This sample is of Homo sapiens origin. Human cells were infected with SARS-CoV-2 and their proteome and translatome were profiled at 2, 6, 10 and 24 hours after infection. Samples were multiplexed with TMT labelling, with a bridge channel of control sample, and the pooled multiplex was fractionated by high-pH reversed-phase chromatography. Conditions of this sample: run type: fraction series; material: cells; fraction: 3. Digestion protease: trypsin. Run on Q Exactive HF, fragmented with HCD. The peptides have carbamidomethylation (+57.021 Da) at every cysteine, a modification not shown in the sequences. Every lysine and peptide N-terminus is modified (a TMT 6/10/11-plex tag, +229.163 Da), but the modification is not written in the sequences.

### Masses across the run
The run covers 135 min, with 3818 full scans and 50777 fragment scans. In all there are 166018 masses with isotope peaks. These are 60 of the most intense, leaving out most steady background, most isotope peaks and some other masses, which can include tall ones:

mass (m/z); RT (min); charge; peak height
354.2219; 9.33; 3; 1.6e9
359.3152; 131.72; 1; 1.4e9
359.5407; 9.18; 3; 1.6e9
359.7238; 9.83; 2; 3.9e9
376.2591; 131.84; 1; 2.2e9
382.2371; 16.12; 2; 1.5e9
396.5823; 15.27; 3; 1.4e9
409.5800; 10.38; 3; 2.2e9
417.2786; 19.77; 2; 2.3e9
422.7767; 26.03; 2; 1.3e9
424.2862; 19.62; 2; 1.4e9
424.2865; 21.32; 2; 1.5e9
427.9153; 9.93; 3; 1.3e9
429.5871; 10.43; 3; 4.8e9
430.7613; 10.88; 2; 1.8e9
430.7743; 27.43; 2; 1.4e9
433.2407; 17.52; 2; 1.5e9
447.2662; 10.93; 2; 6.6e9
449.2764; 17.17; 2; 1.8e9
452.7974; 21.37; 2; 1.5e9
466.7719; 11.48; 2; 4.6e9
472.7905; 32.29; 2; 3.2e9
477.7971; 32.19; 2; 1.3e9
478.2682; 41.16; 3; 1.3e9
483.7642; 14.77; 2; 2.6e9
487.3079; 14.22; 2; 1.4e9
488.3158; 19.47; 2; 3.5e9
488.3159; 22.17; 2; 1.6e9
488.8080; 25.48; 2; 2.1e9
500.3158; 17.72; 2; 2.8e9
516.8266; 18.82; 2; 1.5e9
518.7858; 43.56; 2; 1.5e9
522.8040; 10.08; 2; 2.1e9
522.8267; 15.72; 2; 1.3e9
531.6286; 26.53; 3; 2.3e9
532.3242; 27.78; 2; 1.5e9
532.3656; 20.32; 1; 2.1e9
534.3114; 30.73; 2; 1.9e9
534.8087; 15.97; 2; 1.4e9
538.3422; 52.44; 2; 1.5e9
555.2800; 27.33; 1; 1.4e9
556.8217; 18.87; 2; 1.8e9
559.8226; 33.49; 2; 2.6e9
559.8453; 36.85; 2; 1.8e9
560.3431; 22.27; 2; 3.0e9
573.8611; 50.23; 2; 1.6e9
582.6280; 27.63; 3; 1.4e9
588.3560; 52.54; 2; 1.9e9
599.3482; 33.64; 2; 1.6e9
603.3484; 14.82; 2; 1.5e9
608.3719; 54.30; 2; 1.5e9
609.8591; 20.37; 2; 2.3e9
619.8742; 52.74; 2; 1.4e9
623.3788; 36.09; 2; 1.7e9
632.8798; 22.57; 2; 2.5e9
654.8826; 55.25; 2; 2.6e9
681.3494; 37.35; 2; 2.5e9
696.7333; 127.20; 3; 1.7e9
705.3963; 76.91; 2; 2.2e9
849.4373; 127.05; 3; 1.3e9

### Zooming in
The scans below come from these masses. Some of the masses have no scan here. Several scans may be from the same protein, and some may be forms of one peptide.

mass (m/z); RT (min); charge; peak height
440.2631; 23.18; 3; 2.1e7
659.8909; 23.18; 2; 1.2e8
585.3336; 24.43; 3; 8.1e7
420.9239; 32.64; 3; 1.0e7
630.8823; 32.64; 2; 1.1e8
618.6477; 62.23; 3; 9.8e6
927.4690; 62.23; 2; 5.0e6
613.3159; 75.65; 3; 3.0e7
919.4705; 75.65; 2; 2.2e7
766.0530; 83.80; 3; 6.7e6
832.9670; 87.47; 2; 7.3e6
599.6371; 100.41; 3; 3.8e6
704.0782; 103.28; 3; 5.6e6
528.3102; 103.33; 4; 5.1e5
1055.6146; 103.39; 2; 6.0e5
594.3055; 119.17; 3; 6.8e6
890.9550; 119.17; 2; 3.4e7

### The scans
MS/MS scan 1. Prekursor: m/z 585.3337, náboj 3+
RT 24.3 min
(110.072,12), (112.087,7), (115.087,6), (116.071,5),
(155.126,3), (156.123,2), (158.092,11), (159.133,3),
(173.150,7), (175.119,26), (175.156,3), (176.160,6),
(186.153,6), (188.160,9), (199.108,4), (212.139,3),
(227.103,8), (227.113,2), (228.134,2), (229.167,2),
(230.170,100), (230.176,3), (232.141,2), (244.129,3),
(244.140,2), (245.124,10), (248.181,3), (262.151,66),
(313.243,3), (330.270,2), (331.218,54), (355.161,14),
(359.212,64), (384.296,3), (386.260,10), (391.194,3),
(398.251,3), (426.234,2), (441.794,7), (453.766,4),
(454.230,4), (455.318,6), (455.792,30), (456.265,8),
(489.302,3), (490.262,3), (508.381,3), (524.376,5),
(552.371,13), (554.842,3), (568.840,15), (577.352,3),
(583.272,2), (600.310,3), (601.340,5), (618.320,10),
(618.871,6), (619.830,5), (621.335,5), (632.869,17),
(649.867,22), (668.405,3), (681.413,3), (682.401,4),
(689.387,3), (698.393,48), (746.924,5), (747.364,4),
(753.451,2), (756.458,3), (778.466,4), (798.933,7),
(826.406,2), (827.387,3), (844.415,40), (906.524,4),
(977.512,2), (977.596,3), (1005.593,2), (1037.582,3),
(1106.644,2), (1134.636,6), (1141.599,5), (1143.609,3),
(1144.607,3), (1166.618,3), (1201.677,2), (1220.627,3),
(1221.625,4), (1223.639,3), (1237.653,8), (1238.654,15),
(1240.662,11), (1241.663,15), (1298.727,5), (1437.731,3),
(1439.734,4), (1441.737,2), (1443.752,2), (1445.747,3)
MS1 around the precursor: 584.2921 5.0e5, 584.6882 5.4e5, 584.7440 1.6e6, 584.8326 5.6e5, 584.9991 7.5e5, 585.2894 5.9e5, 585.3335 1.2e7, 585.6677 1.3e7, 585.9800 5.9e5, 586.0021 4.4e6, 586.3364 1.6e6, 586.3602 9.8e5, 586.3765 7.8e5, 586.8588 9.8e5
Assigned peaks: 175.12 (y1+); 262.15 (y2+); 391.19 (y3+); 490.26 (y4+); 618.32 (y5+); 747.36 (y6+); 844.42 (y7+); 1201.68 (y8+); 601.34 (y8++); 1298.73 (y9+); 649.87 (y9++); 698.39 (y10++); 359.21 (b1+); 456.27 (b2+); 455.79 (b4++); 568.84 (b6++); 632.87 (b7++); 682.40 (b8++); 746.92 (b9++); 158.09 (y1-NH3+); 244.14 (y2-H2O+); 245.12 (y2-NH3+); 600.31 (y5-H2O+); 826.41 (y7-H2O+); 827.39 (y7-NH3+); 689.39 (y10-H2O++); 331.22 (a1+); 199.11 (internal PE-CO); 227.10 (internal PE); 228.13 (internal QV); 355.16 (internal PEQ); 454.23 (internal PEQV); 455.32 (internal PK); 552.37 (internal PPK); 583.27 (internal PEQVE); 681.41 (internal PKPE); 778.47 (internal PPKPE); 906.52 (internal PPKPEQ); 112.09 (immonium R-NH3); 230.17 (tag ion)
Best hit: EPPKPEQVESR (0.99)
Source protein: Perilipin-3 (PLIN3, O60664)

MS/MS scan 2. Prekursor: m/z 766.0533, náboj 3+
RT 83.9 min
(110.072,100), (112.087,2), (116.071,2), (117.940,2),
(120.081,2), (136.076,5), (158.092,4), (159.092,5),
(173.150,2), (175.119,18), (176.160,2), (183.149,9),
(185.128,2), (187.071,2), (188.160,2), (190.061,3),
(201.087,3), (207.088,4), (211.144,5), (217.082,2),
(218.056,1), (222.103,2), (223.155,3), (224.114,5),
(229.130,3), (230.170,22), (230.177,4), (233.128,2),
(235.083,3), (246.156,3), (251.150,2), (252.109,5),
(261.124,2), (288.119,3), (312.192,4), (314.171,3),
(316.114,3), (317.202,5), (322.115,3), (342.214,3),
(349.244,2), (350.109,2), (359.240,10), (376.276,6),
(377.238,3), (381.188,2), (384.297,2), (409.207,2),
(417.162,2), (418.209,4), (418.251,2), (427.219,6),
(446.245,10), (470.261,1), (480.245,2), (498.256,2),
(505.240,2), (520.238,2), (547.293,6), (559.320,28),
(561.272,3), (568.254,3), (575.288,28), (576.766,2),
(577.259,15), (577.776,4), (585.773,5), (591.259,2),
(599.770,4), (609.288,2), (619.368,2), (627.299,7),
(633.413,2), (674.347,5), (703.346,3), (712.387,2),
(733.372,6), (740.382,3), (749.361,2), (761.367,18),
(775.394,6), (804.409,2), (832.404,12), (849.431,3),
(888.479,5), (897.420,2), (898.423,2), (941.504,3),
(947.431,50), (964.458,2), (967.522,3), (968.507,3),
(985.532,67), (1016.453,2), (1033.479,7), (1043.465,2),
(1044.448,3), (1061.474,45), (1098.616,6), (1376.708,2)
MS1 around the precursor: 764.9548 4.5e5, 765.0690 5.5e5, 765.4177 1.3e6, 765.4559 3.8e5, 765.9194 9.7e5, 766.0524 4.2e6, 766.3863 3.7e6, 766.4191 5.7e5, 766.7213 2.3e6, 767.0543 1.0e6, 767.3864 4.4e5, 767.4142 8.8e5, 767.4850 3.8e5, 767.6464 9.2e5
Assigned peaks: 175.12 (y1+); 246.16 (y2+); 359.24 (y3+); 559.32 (y5+); 674.35 (y6+); 775.39 (y7+); 888.48 (y8+); 985.53 (y9+); 1098.62 (y10+); 317.20 (b1+); 446.25 (b2+); 575.29 (b3+); 761.37 (b4+); 832.40 (b5+); 947.43 (b6+); 1061.47 (b7+); 599.77 (b8++); 158.09 (y1-NH3+); 229.13 (y2-NH3+); 342.21 (y3-NH3+); 967.52 (y9-H2O+); 968.51 (y9-NH3+); 1043.47 (b7-H2O+); 1044.45 (b7-NH3+); 591.26 (b8-NH3++); 418.25 (a2+); 547.29 (a3+); 733.37 (a4+); 804.41 (a5+); 1033.48 (a7+); 183.15 (internal LP-CO); 185.13 (internal LA); 187.07 (internal AD); 201.09 (internal AE); 211.14 (internal LP); 217.08 (internal TD); 223.16 (internal HL-CO); 224.11 (internal NH-CO); 251.15 (internal HL); 252.11 (internal NH); 288.12 (internal TDA); 312.19 (internal PLT); 314.17 (internal AEL); 316.11 (internal DAE); 417.16 (internal TDAE); 427.22 (internal PLTD); 498.26 (internal PLTDA); 627.30 (internal PLTDAE); 110.07 (immonium H); 112.09 (immonium R-NH3); 159.09 (immonium W); 230.17 (tag ion)
Best hit: SEEWADNHLPLTDAELAR (0.99)
Source protein: Perilipin-3 (PLIN3, O60664)

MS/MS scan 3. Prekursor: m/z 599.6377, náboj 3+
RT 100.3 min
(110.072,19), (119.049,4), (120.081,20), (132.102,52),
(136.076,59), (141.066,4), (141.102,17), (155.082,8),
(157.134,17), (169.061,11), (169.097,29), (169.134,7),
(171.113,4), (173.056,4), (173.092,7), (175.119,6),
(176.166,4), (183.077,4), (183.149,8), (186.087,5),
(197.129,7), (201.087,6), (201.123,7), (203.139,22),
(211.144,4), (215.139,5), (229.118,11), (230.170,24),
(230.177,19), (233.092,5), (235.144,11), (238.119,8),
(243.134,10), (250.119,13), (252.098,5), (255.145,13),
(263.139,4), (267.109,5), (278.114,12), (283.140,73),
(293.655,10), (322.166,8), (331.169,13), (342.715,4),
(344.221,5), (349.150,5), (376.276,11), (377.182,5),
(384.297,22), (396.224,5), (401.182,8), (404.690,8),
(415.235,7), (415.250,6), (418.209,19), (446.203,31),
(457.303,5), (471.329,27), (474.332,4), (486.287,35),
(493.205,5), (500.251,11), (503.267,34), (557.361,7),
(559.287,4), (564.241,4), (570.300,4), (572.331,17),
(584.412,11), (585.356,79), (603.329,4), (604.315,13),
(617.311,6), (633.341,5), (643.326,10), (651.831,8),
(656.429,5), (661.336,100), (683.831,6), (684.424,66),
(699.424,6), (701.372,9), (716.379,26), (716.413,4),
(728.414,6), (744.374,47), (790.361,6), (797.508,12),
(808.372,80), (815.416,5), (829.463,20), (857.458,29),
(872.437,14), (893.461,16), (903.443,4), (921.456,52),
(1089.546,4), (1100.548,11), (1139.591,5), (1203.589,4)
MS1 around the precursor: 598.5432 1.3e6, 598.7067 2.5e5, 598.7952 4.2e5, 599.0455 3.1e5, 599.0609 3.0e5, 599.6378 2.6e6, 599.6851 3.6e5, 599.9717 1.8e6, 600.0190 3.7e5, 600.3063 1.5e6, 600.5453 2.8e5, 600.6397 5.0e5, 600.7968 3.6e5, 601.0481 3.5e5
Assigned peaks: 132.10 (y1+); 203.14 (y2+); 503.27 (b3+); 604.32 (b4+); 661.34 (b5+); 808.37 (b6+); 921.46 (b7+); 1089.55 (b9+); 1203.59 (b10+); 643.33 (b5-H2O+); 744.37 (b6-CH4SO+); 790.36 (b6-H2O+); 857.46 (b7-CH4SO+); 903.44 (b7-H2O+); 1139.59 (b10-CH4SO+); 633.34 (a5+); 893.46 (a7+); 283.14 (internal PAN); 349.15 (internal ANY); 377.18 (internal NYV); 396.22 (internal LPAN); 446.20 (internal PANY); 136.08 (immonium Y); 230.17 (tag ion)
Best hit: TGDTGM[Oxidation]LPANYVEAI (0.99)
Source protein: LIM and SH3 domain protein 1 (LASP1, Q14847)

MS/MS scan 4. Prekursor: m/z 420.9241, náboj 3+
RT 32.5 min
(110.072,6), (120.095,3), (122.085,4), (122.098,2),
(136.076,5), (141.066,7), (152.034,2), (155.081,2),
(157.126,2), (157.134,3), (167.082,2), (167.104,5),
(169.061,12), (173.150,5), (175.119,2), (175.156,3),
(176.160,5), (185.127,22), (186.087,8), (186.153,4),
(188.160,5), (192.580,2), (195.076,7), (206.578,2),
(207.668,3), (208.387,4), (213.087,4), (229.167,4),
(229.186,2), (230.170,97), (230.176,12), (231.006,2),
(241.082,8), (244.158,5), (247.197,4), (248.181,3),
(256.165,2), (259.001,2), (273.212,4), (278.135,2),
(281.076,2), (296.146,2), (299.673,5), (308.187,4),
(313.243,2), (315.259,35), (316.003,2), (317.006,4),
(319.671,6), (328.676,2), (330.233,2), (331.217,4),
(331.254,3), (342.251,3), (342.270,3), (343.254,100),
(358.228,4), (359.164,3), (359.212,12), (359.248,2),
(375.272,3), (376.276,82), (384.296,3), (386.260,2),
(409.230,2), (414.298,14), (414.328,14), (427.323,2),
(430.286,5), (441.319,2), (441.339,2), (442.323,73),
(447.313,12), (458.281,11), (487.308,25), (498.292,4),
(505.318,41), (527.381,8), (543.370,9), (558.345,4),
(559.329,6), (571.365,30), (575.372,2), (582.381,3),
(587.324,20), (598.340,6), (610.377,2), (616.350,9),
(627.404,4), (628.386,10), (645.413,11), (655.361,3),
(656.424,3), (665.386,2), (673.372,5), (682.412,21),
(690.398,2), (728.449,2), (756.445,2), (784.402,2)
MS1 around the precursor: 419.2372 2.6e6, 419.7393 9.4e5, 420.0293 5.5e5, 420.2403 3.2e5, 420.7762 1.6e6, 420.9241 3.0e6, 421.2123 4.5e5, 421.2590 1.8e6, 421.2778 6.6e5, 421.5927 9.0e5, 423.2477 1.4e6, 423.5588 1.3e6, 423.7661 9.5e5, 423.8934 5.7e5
Assigned peaks: 376.28 (y1+); 505.32 (y2+); 690.40 (y4+); 343.25 (b1+); 442.32 (b2+); 571.37 (b3+); 628.39 (b4+); 756.45 (b5+); 359.25 (y1-NH3+); 487.31 (y2-H2O+); 244.16 (y2-H2O++); 616.35 (y3-NH3+); 308.19 (y3-H2O++); 673.37 (y4-NH3+); 610.38 (b4-H2O+); 315.26 (a1+); 414.33 (a2+); 543.37 (a3+); 728.45 (a5+); 186.09 (internal GQ); 230.17 (tag ion)
Best hit: LVEGQEK (0.99)
Source protein: Perilipin-3 (PLIN3, O60664)

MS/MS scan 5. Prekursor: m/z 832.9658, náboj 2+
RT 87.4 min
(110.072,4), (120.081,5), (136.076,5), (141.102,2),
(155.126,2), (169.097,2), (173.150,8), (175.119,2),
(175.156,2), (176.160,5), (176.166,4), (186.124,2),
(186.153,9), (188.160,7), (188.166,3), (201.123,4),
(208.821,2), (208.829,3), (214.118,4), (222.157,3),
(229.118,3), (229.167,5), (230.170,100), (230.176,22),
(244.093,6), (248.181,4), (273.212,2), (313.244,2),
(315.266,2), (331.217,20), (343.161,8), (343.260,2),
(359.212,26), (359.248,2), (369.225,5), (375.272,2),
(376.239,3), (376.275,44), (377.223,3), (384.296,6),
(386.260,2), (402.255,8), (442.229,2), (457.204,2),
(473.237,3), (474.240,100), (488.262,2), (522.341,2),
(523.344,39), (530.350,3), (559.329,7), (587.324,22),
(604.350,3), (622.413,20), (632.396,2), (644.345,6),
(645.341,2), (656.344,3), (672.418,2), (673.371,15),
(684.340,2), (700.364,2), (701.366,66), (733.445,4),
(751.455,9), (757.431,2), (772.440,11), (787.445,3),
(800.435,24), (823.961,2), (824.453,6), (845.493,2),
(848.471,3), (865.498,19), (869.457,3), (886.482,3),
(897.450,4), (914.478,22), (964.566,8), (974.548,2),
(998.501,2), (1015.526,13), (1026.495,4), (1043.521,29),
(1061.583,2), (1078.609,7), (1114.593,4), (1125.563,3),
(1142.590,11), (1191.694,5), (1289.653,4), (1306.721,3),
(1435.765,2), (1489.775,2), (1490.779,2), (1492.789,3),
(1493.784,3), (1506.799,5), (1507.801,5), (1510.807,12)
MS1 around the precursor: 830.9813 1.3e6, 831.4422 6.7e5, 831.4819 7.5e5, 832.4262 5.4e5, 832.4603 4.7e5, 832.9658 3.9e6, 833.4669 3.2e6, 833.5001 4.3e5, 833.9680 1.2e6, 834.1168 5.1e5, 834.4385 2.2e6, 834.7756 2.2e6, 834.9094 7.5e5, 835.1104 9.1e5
Assigned peaks: 376.28 (y1+); 523.34 (y2+); 622.41 (y3+); 751.46 (y4+); 865.50 (y5+); 964.57 (y6+); 1078.61 (y7+); 1191.69 (y8+); 1306.72 (y9+); 359.21 (b1+); 474.24 (b2+); 587.32 (b3+); 701.37 (b4+); 800.44 (b5+); 914.48 (b6+); 1043.52 (b7+); 1142.59 (b8+); 1289.65 (b9+); 359.25 (y1-NH3+); 733.45 (y4-H2O+); 848.47 (y5-NH3+); 1061.58 (y7-NH3+); 684.34 (b4-NH3+); 897.45 (b6-NH3+); 1026.50 (b7-NH3+); 1125.56 (b8-NH3+); 331.22 (a1+); 559.33 (a3+); 673.37 (a4+); 772.44 (a5+); 886.48 (a6+); 1015.53 (a7+); 1114.59 (a8+); 823.96 (prec-H2O++); 824.45 (prec-NH3++); 186.12 (internal NV-CO); 201.12 (internal DL-CO); 214.12 (internal NV); 229.12 (internal DL); 244.09 (internal NE); 343.16 (internal DLN); 442.23 (internal DLNV); 457.20 (internal NVNE); 120.08 (immonium F); 230.17 (tag ion)
Best hit: EDLNVNEVFK (0.99)
Source protein: Ras-related protein Rab-23 (RAB23, Q9ULC3)

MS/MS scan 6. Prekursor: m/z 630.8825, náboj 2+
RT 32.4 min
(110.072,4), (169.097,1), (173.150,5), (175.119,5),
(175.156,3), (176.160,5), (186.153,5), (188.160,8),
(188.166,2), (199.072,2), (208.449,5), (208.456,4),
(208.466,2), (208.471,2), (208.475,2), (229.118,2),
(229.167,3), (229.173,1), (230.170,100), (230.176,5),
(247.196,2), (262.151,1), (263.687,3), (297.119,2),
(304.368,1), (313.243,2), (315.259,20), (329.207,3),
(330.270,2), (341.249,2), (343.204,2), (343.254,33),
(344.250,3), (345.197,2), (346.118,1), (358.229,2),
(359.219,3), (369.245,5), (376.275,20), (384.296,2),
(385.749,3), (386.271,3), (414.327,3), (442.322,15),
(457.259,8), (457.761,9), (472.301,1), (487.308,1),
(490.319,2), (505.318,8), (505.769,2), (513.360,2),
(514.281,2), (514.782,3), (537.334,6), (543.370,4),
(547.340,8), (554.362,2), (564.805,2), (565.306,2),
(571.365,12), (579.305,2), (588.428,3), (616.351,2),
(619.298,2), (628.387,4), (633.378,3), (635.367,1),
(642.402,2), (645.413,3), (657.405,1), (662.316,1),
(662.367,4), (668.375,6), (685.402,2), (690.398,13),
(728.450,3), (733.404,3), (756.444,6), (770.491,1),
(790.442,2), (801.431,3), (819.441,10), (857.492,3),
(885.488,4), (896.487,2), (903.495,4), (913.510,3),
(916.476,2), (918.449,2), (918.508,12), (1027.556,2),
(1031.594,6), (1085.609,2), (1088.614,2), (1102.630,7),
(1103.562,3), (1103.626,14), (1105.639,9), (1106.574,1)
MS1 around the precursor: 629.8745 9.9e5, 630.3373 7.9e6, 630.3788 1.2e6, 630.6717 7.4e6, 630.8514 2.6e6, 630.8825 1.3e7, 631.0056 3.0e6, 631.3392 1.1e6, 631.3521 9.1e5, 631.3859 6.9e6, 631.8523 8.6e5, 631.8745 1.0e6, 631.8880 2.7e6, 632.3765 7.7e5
The same neutral mass as scan 4, at another charge and at about the same time. The peaks in common include scan 4's b1+, b2+, b3+, b4+, b5+, y1+, y2+ and y4+.
Assigned peaks: 376.28 (y1+); 505.32 (y2+); 633.38 (y3+); 690.40 (y4+); 819.44 (y5+); 918.51 (y6+); 343.25 (b1+); 442.32 (b2+); 571.37 (b3+); 628.39 (b4+); 756.44 (b5+); 885.49 (b6+); 487.31 (y2-H2O+); 616.35 (y3-NH3+); 801.43 (y5-H2O+); 315.26 (a1+); 414.33 (a2+); 543.37 (a3+); 728.45 (a5+); 857.49 (a6+); 230.17 (tag ion)
Best hit: LVEGQEK (0.99)
Source protein: Perilipin-3 (PLIN3, O60664)
Another precursor seems to contribute: IVAECNAVR [z=2] - 175.12 (y1+); 513.36 (b3+); 619.30 (y5+); 642.40 (b4+); 916.48 (b6+); 918.45 (y8+)

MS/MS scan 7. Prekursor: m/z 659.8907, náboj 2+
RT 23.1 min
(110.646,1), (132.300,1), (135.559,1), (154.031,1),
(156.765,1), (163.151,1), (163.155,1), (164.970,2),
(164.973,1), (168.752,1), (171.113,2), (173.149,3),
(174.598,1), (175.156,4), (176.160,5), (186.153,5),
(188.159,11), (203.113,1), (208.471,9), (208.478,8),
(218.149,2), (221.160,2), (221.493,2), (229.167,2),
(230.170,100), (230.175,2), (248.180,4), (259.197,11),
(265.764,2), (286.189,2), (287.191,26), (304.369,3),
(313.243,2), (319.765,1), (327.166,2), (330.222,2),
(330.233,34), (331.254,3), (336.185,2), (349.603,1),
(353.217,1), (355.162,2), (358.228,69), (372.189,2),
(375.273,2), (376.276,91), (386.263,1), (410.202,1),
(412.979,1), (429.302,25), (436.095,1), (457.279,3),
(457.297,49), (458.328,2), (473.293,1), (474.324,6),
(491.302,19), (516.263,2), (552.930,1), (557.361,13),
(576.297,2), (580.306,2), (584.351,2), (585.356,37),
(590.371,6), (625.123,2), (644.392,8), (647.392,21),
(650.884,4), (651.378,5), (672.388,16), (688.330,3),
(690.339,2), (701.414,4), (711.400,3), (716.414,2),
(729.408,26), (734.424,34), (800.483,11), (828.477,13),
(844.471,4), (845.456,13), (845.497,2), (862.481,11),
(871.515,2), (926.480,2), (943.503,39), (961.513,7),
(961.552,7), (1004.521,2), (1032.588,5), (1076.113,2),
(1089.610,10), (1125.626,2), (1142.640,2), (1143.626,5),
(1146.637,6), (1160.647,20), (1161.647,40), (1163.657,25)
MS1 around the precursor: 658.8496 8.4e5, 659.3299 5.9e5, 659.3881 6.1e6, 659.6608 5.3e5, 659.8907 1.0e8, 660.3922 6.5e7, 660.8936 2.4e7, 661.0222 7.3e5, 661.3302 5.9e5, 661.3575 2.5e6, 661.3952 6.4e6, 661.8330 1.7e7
Assigned peaks: 376.28 (y1+); 491.30 (y2+); 590.37 (y3+); 647.39 (y4+); 734.42 (y5+); 862.48 (y6+); 961.55 (y7+); 1032.59 (y8+); 287.19 (b1+); 358.23 (b2+); 457.30 (b3+); 585.36 (b4+); 672.39 (b5+); 729.41 (b6+); 828.48 (b7+); 943.50 (b8+); 473.29 (y2-H2O+); 716.41 (y5-H2O+); 844.47 (y6-H2O+); 845.46 (y6-NH3+); 711.40 (b6-H2O+); 926.48 (b8-NH3+); 259.20 (a1+); 330.23 (a2+); 429.30 (a3+); 557.36 (a4+); 644.39 (a5+); 701.41 (a6+); 800.48 (a7+); 650.88 (prec-H2O++); 651.38 (prec-NH3++); 171.11 (internal AV); 372.19 (internal VQSG); 230.17 (tag ion)
Best hit: GAVQSGVDK (0.99)
Source protein: Perilipin-3 (PLIN3, O60664)

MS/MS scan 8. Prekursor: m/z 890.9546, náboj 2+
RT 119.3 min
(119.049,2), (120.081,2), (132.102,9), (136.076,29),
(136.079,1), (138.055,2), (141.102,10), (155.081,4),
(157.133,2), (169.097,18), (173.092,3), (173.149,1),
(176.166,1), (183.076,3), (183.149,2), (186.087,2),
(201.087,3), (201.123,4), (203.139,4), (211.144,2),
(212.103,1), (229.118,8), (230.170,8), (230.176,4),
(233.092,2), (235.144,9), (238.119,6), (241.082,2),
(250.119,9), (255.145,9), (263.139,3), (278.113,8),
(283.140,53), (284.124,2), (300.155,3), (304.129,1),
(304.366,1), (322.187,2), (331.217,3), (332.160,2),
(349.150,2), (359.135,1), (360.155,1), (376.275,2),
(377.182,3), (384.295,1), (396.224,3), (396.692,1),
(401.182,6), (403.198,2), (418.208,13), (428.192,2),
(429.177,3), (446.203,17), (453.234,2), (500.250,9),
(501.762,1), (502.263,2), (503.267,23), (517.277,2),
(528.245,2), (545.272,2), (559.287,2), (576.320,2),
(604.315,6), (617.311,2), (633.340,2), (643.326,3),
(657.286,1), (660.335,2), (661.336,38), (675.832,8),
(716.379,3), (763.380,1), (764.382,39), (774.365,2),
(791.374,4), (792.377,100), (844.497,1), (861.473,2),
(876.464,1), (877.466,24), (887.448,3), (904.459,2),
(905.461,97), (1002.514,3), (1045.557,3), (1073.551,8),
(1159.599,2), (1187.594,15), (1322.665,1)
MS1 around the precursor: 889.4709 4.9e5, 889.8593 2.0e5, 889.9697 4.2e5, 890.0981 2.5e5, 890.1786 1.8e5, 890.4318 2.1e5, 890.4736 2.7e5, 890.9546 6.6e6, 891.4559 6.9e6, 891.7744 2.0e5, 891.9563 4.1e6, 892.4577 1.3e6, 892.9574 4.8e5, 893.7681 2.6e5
Compared with scan 3, the neutral mass is about 16.00 Da lighter. Shared peaks include scan 3's b3+, b4+, b5+, y1+ and y2+. Moved by the same mass: scan 3's b6+ to 792.38, b7+ to 905.46, b9+ to 1073.55, b10+ to 1187.59.
Assigned peaks: 132.10 (y1+); 203.14 (y2+); 331.22 (b1+); 503.27 (b3+); 604.32 (b4+); 661.34 (b5+); 792.38 (b6+); 905.46 (b7+); 1002.51 (b8+); 1073.55 (b9+); 1187.59 (b10+); 643.33 (b5-H2O+); 774.37 (b6-H2O+); 887.45 (b7-H2O+); 576.32 (a4+); 633.34 (a5+); 764.38 (a6+); 877.47 (a7+); 1045.56 (a9+); 1159.60 (a10+); 141.10 (internal PA-CO); 169.10 (internal PA); 173.09 (internal EA-CO); 183.08 (internal EA-H2O); 183.15 (internal LP-CO); 186.09 (internal AN); 201.09 (internal EA); 201.12 (internal VE-CO); 211.14 (internal LP); 229.12 (internal VE); 235.14 (internal YV-CO); 250.12 (internal NY-CO); 263.14 (internal YV); 278.11 (internal NY); 283.14 (internal PAN); 300.16 (internal VEA); 349.15 (internal ANY); 377.18 (internal NYV); 396.22 (internal LPAN); 446.20 (internal PANY); 545.27 (internal PANYV); 136.08 (immonium Y); 230.17 (tag ion)
Best hit: TGDTGMLPANYVEAI (0.99)
Source protein: LIM and SH3 domain protein 1 (LASP1, Q14847)

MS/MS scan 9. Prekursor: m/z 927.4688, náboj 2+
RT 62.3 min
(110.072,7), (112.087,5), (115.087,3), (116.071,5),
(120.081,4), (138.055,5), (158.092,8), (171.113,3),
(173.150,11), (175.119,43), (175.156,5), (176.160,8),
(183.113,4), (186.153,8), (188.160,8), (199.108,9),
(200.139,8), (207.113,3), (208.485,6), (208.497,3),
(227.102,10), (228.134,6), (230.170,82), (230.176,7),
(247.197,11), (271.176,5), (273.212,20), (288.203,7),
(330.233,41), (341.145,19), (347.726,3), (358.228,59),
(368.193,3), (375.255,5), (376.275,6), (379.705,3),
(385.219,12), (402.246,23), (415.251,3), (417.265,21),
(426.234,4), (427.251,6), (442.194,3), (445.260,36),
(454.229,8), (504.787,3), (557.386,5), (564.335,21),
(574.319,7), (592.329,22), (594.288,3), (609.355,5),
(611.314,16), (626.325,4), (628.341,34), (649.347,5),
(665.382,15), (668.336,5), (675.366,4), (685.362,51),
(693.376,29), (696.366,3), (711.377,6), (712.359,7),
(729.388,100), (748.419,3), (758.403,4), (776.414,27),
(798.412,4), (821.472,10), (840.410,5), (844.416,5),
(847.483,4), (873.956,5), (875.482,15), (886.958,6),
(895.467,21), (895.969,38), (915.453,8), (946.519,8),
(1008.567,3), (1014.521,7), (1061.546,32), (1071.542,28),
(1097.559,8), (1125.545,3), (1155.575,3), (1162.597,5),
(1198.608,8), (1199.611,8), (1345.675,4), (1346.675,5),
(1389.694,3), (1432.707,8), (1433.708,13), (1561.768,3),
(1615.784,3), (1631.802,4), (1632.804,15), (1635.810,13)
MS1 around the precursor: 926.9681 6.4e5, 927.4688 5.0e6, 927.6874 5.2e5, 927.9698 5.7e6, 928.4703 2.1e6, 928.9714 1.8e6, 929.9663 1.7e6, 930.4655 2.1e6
Assigned peaks: 175.12 (y1+); 288.20 (y2+); 402.25 (y3+); 628.34 (y5+); 729.39 (y6+); 844.42 (y7+); 915.45 (y8+); 1014.52 (y9+); 358.23 (b1+); 445.26 (b2+); 592.33 (b3+); 693.38 (b4+); 840.41 (b5+); 1125.55 (b8+); 158.09 (y1-NH3+); 271.18 (y2-NH3+); 385.22 (y3-NH3+); 611.31 (y5-NH3+); 711.38 (y6-H2O+); 712.36 (y6-NH3+); 1097.56 (y10-CH4SO+); 1198.61 (y11-CH4SO+); 1345.68 (y12-CH4SO+); 1432.71 (y13-CH4SO+); 427.25 (b2-H2O+); 574.32 (b3-H2O+); 675.37 (b4-H2O+); 776.41 (b5-CH4SO+); 875.48 (b6-CH4SO+); 946.52 (b7-CH4SO+); 1061.55 (b8-CH4SO+); 1162.60 (b9-CH4SO+); 330.23 (a1+); 417.27 (a2+); 564.34 (a3+); 665.38 (a4+); 895.47 (prec-CH4SO++); 171.11 (internal VA); 199.11 (internal TP); 200.14 (internal NL-CO); 227.10 (internal PE); 228.13 (internal NL); 341.15 (internal PEN); 442.19 (internal TPEN); 454.23 (internal PENL); 112.09 (immonium R-NH3); 120.08 (immonium F); 230.17 (tag ion); 895.97 (prec-CH4SO++ iso1); 1199.61 (y11-CH4SO+ iso1); 1346.68 (y12-CH4SO+ iso1); 1433.71 (y13-CH4SO+ iso1)
Best hit: QSFTM[Oxidation]VADTPENLR (0.99)
Source protein: LIM and SH3 domain protein 1 (LASP1, Q14847)

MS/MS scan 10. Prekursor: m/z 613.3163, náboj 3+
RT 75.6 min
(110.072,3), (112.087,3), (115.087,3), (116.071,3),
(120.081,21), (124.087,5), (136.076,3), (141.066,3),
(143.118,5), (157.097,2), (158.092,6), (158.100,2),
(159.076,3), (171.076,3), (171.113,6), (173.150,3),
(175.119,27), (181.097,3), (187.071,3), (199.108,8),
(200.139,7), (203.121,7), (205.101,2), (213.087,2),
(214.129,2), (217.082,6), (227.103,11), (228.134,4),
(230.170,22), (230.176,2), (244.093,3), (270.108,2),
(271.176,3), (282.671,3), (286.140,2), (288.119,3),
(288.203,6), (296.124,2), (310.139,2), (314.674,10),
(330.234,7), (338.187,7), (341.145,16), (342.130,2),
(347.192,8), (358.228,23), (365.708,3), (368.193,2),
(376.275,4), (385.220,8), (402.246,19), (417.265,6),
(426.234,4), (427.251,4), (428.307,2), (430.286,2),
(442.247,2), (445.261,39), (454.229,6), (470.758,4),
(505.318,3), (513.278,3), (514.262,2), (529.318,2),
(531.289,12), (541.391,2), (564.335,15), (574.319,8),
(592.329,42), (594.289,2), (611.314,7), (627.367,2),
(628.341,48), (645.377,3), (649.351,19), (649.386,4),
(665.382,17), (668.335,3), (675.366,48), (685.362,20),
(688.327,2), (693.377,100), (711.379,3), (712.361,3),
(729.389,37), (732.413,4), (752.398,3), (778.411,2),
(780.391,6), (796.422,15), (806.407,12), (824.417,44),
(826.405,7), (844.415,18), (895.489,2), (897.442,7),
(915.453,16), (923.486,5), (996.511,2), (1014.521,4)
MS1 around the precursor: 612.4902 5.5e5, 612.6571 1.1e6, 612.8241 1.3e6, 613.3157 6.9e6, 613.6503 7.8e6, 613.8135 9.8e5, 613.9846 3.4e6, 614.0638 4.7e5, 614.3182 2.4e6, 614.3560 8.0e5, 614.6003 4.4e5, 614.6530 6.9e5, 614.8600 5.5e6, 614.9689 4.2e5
Compared with scan 9, the neutral mass is about 16.00 Da lighter. Shared peaks include scan 9's y1+, y2+, y3+, y5+, y6+, y7+, y8+ and y9+. Shifted by that mass: that scan's b5+ to 824.42.
Assigned peaks: 175.12 (y1+); 288.20 (y2+); 402.25 (y3+); 531.29 (y4+); 628.34 (y5+); 314.67 (y5++); 729.39 (y6+); 844.42 (y7+); 915.45 (y8+); 1014.52 (y9+); 358.23 (b1+); 445.26 (b2+); 592.33 (b3+); 693.38 (b4+); 824.42 (b5+); 923.49 (b6+); 158.09 (y1-NH3+); 271.18 (y2-NH3+); 385.22 (y3-NH3+); 513.28 (y4-H2O+); 514.26 (y4-NH3+); 611.31 (y5-NH3+); 711.38 (y6-H2O+); 712.36 (y6-NH3+); 826.41 (y7-H2O+); 897.44 (y8-H2O+); 996.51 (y9-H2O+); 427.25 (b2-H2O+); 574.32 (b3-H2O+); 675.37 (b4-H2O+); 806.41 (b5-H2O+); 330.23 (a1+); 417.27 (a2+); 564.34 (a3+); 665.38 (a4+); 796.42 (a5+); 895.49 (a6+); 143.12 (internal VA-CO); 159.08 (internal AD-CO); 171.11 (internal VA); 181.10 (internal TP-H2O); 187.07 (internal AD); 199.11 (internal TP); 200.14 (internal NL-CO); 217.08 (internal DT); 227.10 (internal PE); 228.13 (internal NL); 244.09 (internal EN); 270.11 (internal ADT-H2O); 286.14 (internal VAD); 288.12 (internal ADT); 341.15 (internal PEN); 454.23 (internal PENL); 112.09 (immonium R-NH3); 120.08 (immonium F); 230.17 (tag ion)
Best hit: QSFTMVADTPENLR (0.99)
Source protein: LIM and SH3 domain protein 1 (LASP1, Q14847)

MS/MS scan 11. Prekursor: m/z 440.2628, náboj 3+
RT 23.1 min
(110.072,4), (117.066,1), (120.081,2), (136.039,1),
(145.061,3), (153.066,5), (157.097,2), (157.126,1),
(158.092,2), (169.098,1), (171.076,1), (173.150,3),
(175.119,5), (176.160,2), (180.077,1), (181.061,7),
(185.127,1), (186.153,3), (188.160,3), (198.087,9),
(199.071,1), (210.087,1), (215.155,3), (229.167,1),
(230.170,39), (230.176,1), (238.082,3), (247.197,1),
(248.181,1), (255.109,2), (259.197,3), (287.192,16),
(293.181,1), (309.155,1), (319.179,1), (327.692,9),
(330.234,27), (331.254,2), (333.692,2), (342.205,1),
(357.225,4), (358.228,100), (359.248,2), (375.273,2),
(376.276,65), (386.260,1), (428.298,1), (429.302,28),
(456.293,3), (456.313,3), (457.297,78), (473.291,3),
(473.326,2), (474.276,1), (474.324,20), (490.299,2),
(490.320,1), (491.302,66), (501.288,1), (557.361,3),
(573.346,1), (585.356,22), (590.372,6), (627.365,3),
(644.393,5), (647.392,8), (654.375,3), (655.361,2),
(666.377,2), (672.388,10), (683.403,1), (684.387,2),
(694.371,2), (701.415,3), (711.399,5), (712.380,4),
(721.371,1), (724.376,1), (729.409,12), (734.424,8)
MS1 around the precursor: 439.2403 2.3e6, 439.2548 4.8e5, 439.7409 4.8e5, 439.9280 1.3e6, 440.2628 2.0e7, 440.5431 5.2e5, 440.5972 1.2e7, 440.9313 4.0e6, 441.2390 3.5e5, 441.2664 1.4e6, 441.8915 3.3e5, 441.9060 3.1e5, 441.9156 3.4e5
The same neutral mass as scan 7, in a different charge state and at about the same time. Shared peaks include scan 7's b4+, b5+, b6+, y1+, y2+, y3+, y4+ and y5+.
Assigned peaks: 376.28 (y1+); 491.30 (y2+); 590.37 (y3+); 647.39 (y4+); 734.42 (y5+); 287.19 (b1+); 358.23 (b2+); 457.30 (b3+); 585.36 (b4+); 672.39 (b5+); 729.41 (b6+); 359.25 (y1-NH3+); 473.29 (y2-H2O+); 474.28 (y2-NH3+); 573.35 (y3-NH3+); 654.38 (b5-H2O+); 655.36 (b5-NH3+); 711.40 (b6-H2O+); 712.38 (b6-NH3+); 259.20 (a1+); 330.23 (a2+); 429.30 (a3+); 557.36 (a4+); 644.39 (a5+); 701.42 (a6+); 117.07 (internal SG-CO); 145.06 (internal SG); 157.10 (internal GV); 230.17 (tag ion)
Best hit: GAVQSGVDK (0.99)
Source protein: Perilipin-3 (PLIN3, O60664)

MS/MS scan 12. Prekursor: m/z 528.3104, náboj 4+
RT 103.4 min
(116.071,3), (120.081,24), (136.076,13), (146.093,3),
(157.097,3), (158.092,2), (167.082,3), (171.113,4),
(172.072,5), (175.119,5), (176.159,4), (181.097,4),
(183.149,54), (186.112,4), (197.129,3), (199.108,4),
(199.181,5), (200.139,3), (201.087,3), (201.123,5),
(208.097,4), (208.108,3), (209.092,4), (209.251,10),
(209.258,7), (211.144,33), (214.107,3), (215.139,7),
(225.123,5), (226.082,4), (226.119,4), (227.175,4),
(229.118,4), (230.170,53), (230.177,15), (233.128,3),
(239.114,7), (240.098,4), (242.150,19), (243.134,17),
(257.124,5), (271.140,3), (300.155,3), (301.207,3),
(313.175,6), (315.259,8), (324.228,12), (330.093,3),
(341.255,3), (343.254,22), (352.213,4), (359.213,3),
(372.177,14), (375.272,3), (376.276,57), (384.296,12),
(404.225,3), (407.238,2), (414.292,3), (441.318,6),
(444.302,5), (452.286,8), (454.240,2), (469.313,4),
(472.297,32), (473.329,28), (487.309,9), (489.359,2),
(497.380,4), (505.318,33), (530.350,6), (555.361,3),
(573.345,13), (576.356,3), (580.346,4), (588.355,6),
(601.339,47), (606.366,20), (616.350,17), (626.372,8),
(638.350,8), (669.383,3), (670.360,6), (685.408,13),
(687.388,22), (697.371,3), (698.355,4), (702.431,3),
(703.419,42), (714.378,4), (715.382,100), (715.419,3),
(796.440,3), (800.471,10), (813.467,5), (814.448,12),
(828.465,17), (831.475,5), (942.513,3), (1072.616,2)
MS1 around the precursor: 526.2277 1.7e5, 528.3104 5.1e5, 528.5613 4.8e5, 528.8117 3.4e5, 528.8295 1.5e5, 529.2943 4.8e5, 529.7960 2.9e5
Assigned peaks: 376.28 (y1+); 505.32 (y2+); 606.37 (y3+); 703.42 (y4+); 352.21 (y4++); 831.48 (y5+); 1072.62 (y7+); 343.25 (b1+); 472.30 (b2+); 601.34 (b3+); 715.38 (b4+); 828.47 (b5+); 487.31 (y2-H2O+); 588.36 (y3-H2O+); 685.41 (y4-H2O+); 813.47 (y5-H2O+); 814.45 (y5-NH3+); 407.24 (y5-H2O++); 942.51 (y6-NH3+); 697.37 (b4-H2O+); 698.36 (b4-NH3+); 315.26 (a1+); 444.30 (a2+); 573.35 (a3+); 687.39 (a4+); 800.47 (a5+); 171.11 (internal PT-CO); 181.10 (internal PT-H2O); 183.15 (internal LP-CO); 199.11 (internal PT); 199.18 (internal IL-CO); 211.14 (internal LP); 226.12 (internal QP); 227.18 (internal IL); 242.15 (internal LQ); 257.12 (internal QQ); 324.23 (internal LPI); 452.29 (internal PILQ); 580.35 (internal PILQQ); 230.17 (tag ion)
Best hit: LEENLPILQQPTEK (0.99)
Source protein: Perilipin-3 (PLIN3, O60664)

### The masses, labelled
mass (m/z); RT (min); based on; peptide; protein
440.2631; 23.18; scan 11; GAVQSGVDK; PLIN3
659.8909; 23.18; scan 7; GAVQSGVDK; PLIN3
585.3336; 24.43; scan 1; EPPKPEQVESR; PLIN3
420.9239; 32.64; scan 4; LVEGQEK; PLIN3
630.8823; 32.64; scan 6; LVEGQEK; PLIN3
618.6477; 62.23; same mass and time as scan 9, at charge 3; QSFTM[Oxidation]VADTPENLR; LASP1
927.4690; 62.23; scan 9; QSFTM[Oxidation]VADTPENLR; LASP1
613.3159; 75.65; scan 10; QSFTMVADTPENLR; LASP1
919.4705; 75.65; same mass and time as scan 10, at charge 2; QSFTMVADTPENLR; LASP1
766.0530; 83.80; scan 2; SEEWADNHLPLTDAELAR; PLIN3
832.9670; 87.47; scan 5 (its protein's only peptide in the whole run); EDLNVNEVFK; RAB23 (rests on one peptide)
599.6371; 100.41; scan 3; TGDTGM[Oxidation]LPANYVEAI; LASP1
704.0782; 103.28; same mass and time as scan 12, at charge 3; LEENLPILQQPTEK; PLIN3
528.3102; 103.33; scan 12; LEENLPILQQPTEK; PLIN3
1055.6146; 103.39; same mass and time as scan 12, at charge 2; LEENLPILQQPTEK; PLIN3
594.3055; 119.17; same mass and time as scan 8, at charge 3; TGDTGMLPANYVEAI; LASP1
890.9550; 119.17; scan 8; TGDTGMLPANYVEAI; LASP1

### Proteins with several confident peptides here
- Scans 1, 2, 4, 6, 7, 11 and 12: 5 peptides of Perilipin-3 (PLIN3, O60664). These scans cover residues 103-116, 156-164, 196-213, 290-296 and 315-325 of its 434 residues.
- Scans 3, 8, 9 and 10: 2 peptides of LIM and SH3 domain protein 1 (LASP1, Q14847). These scans cover residues 60-73 and 247-261 of its 261 residues.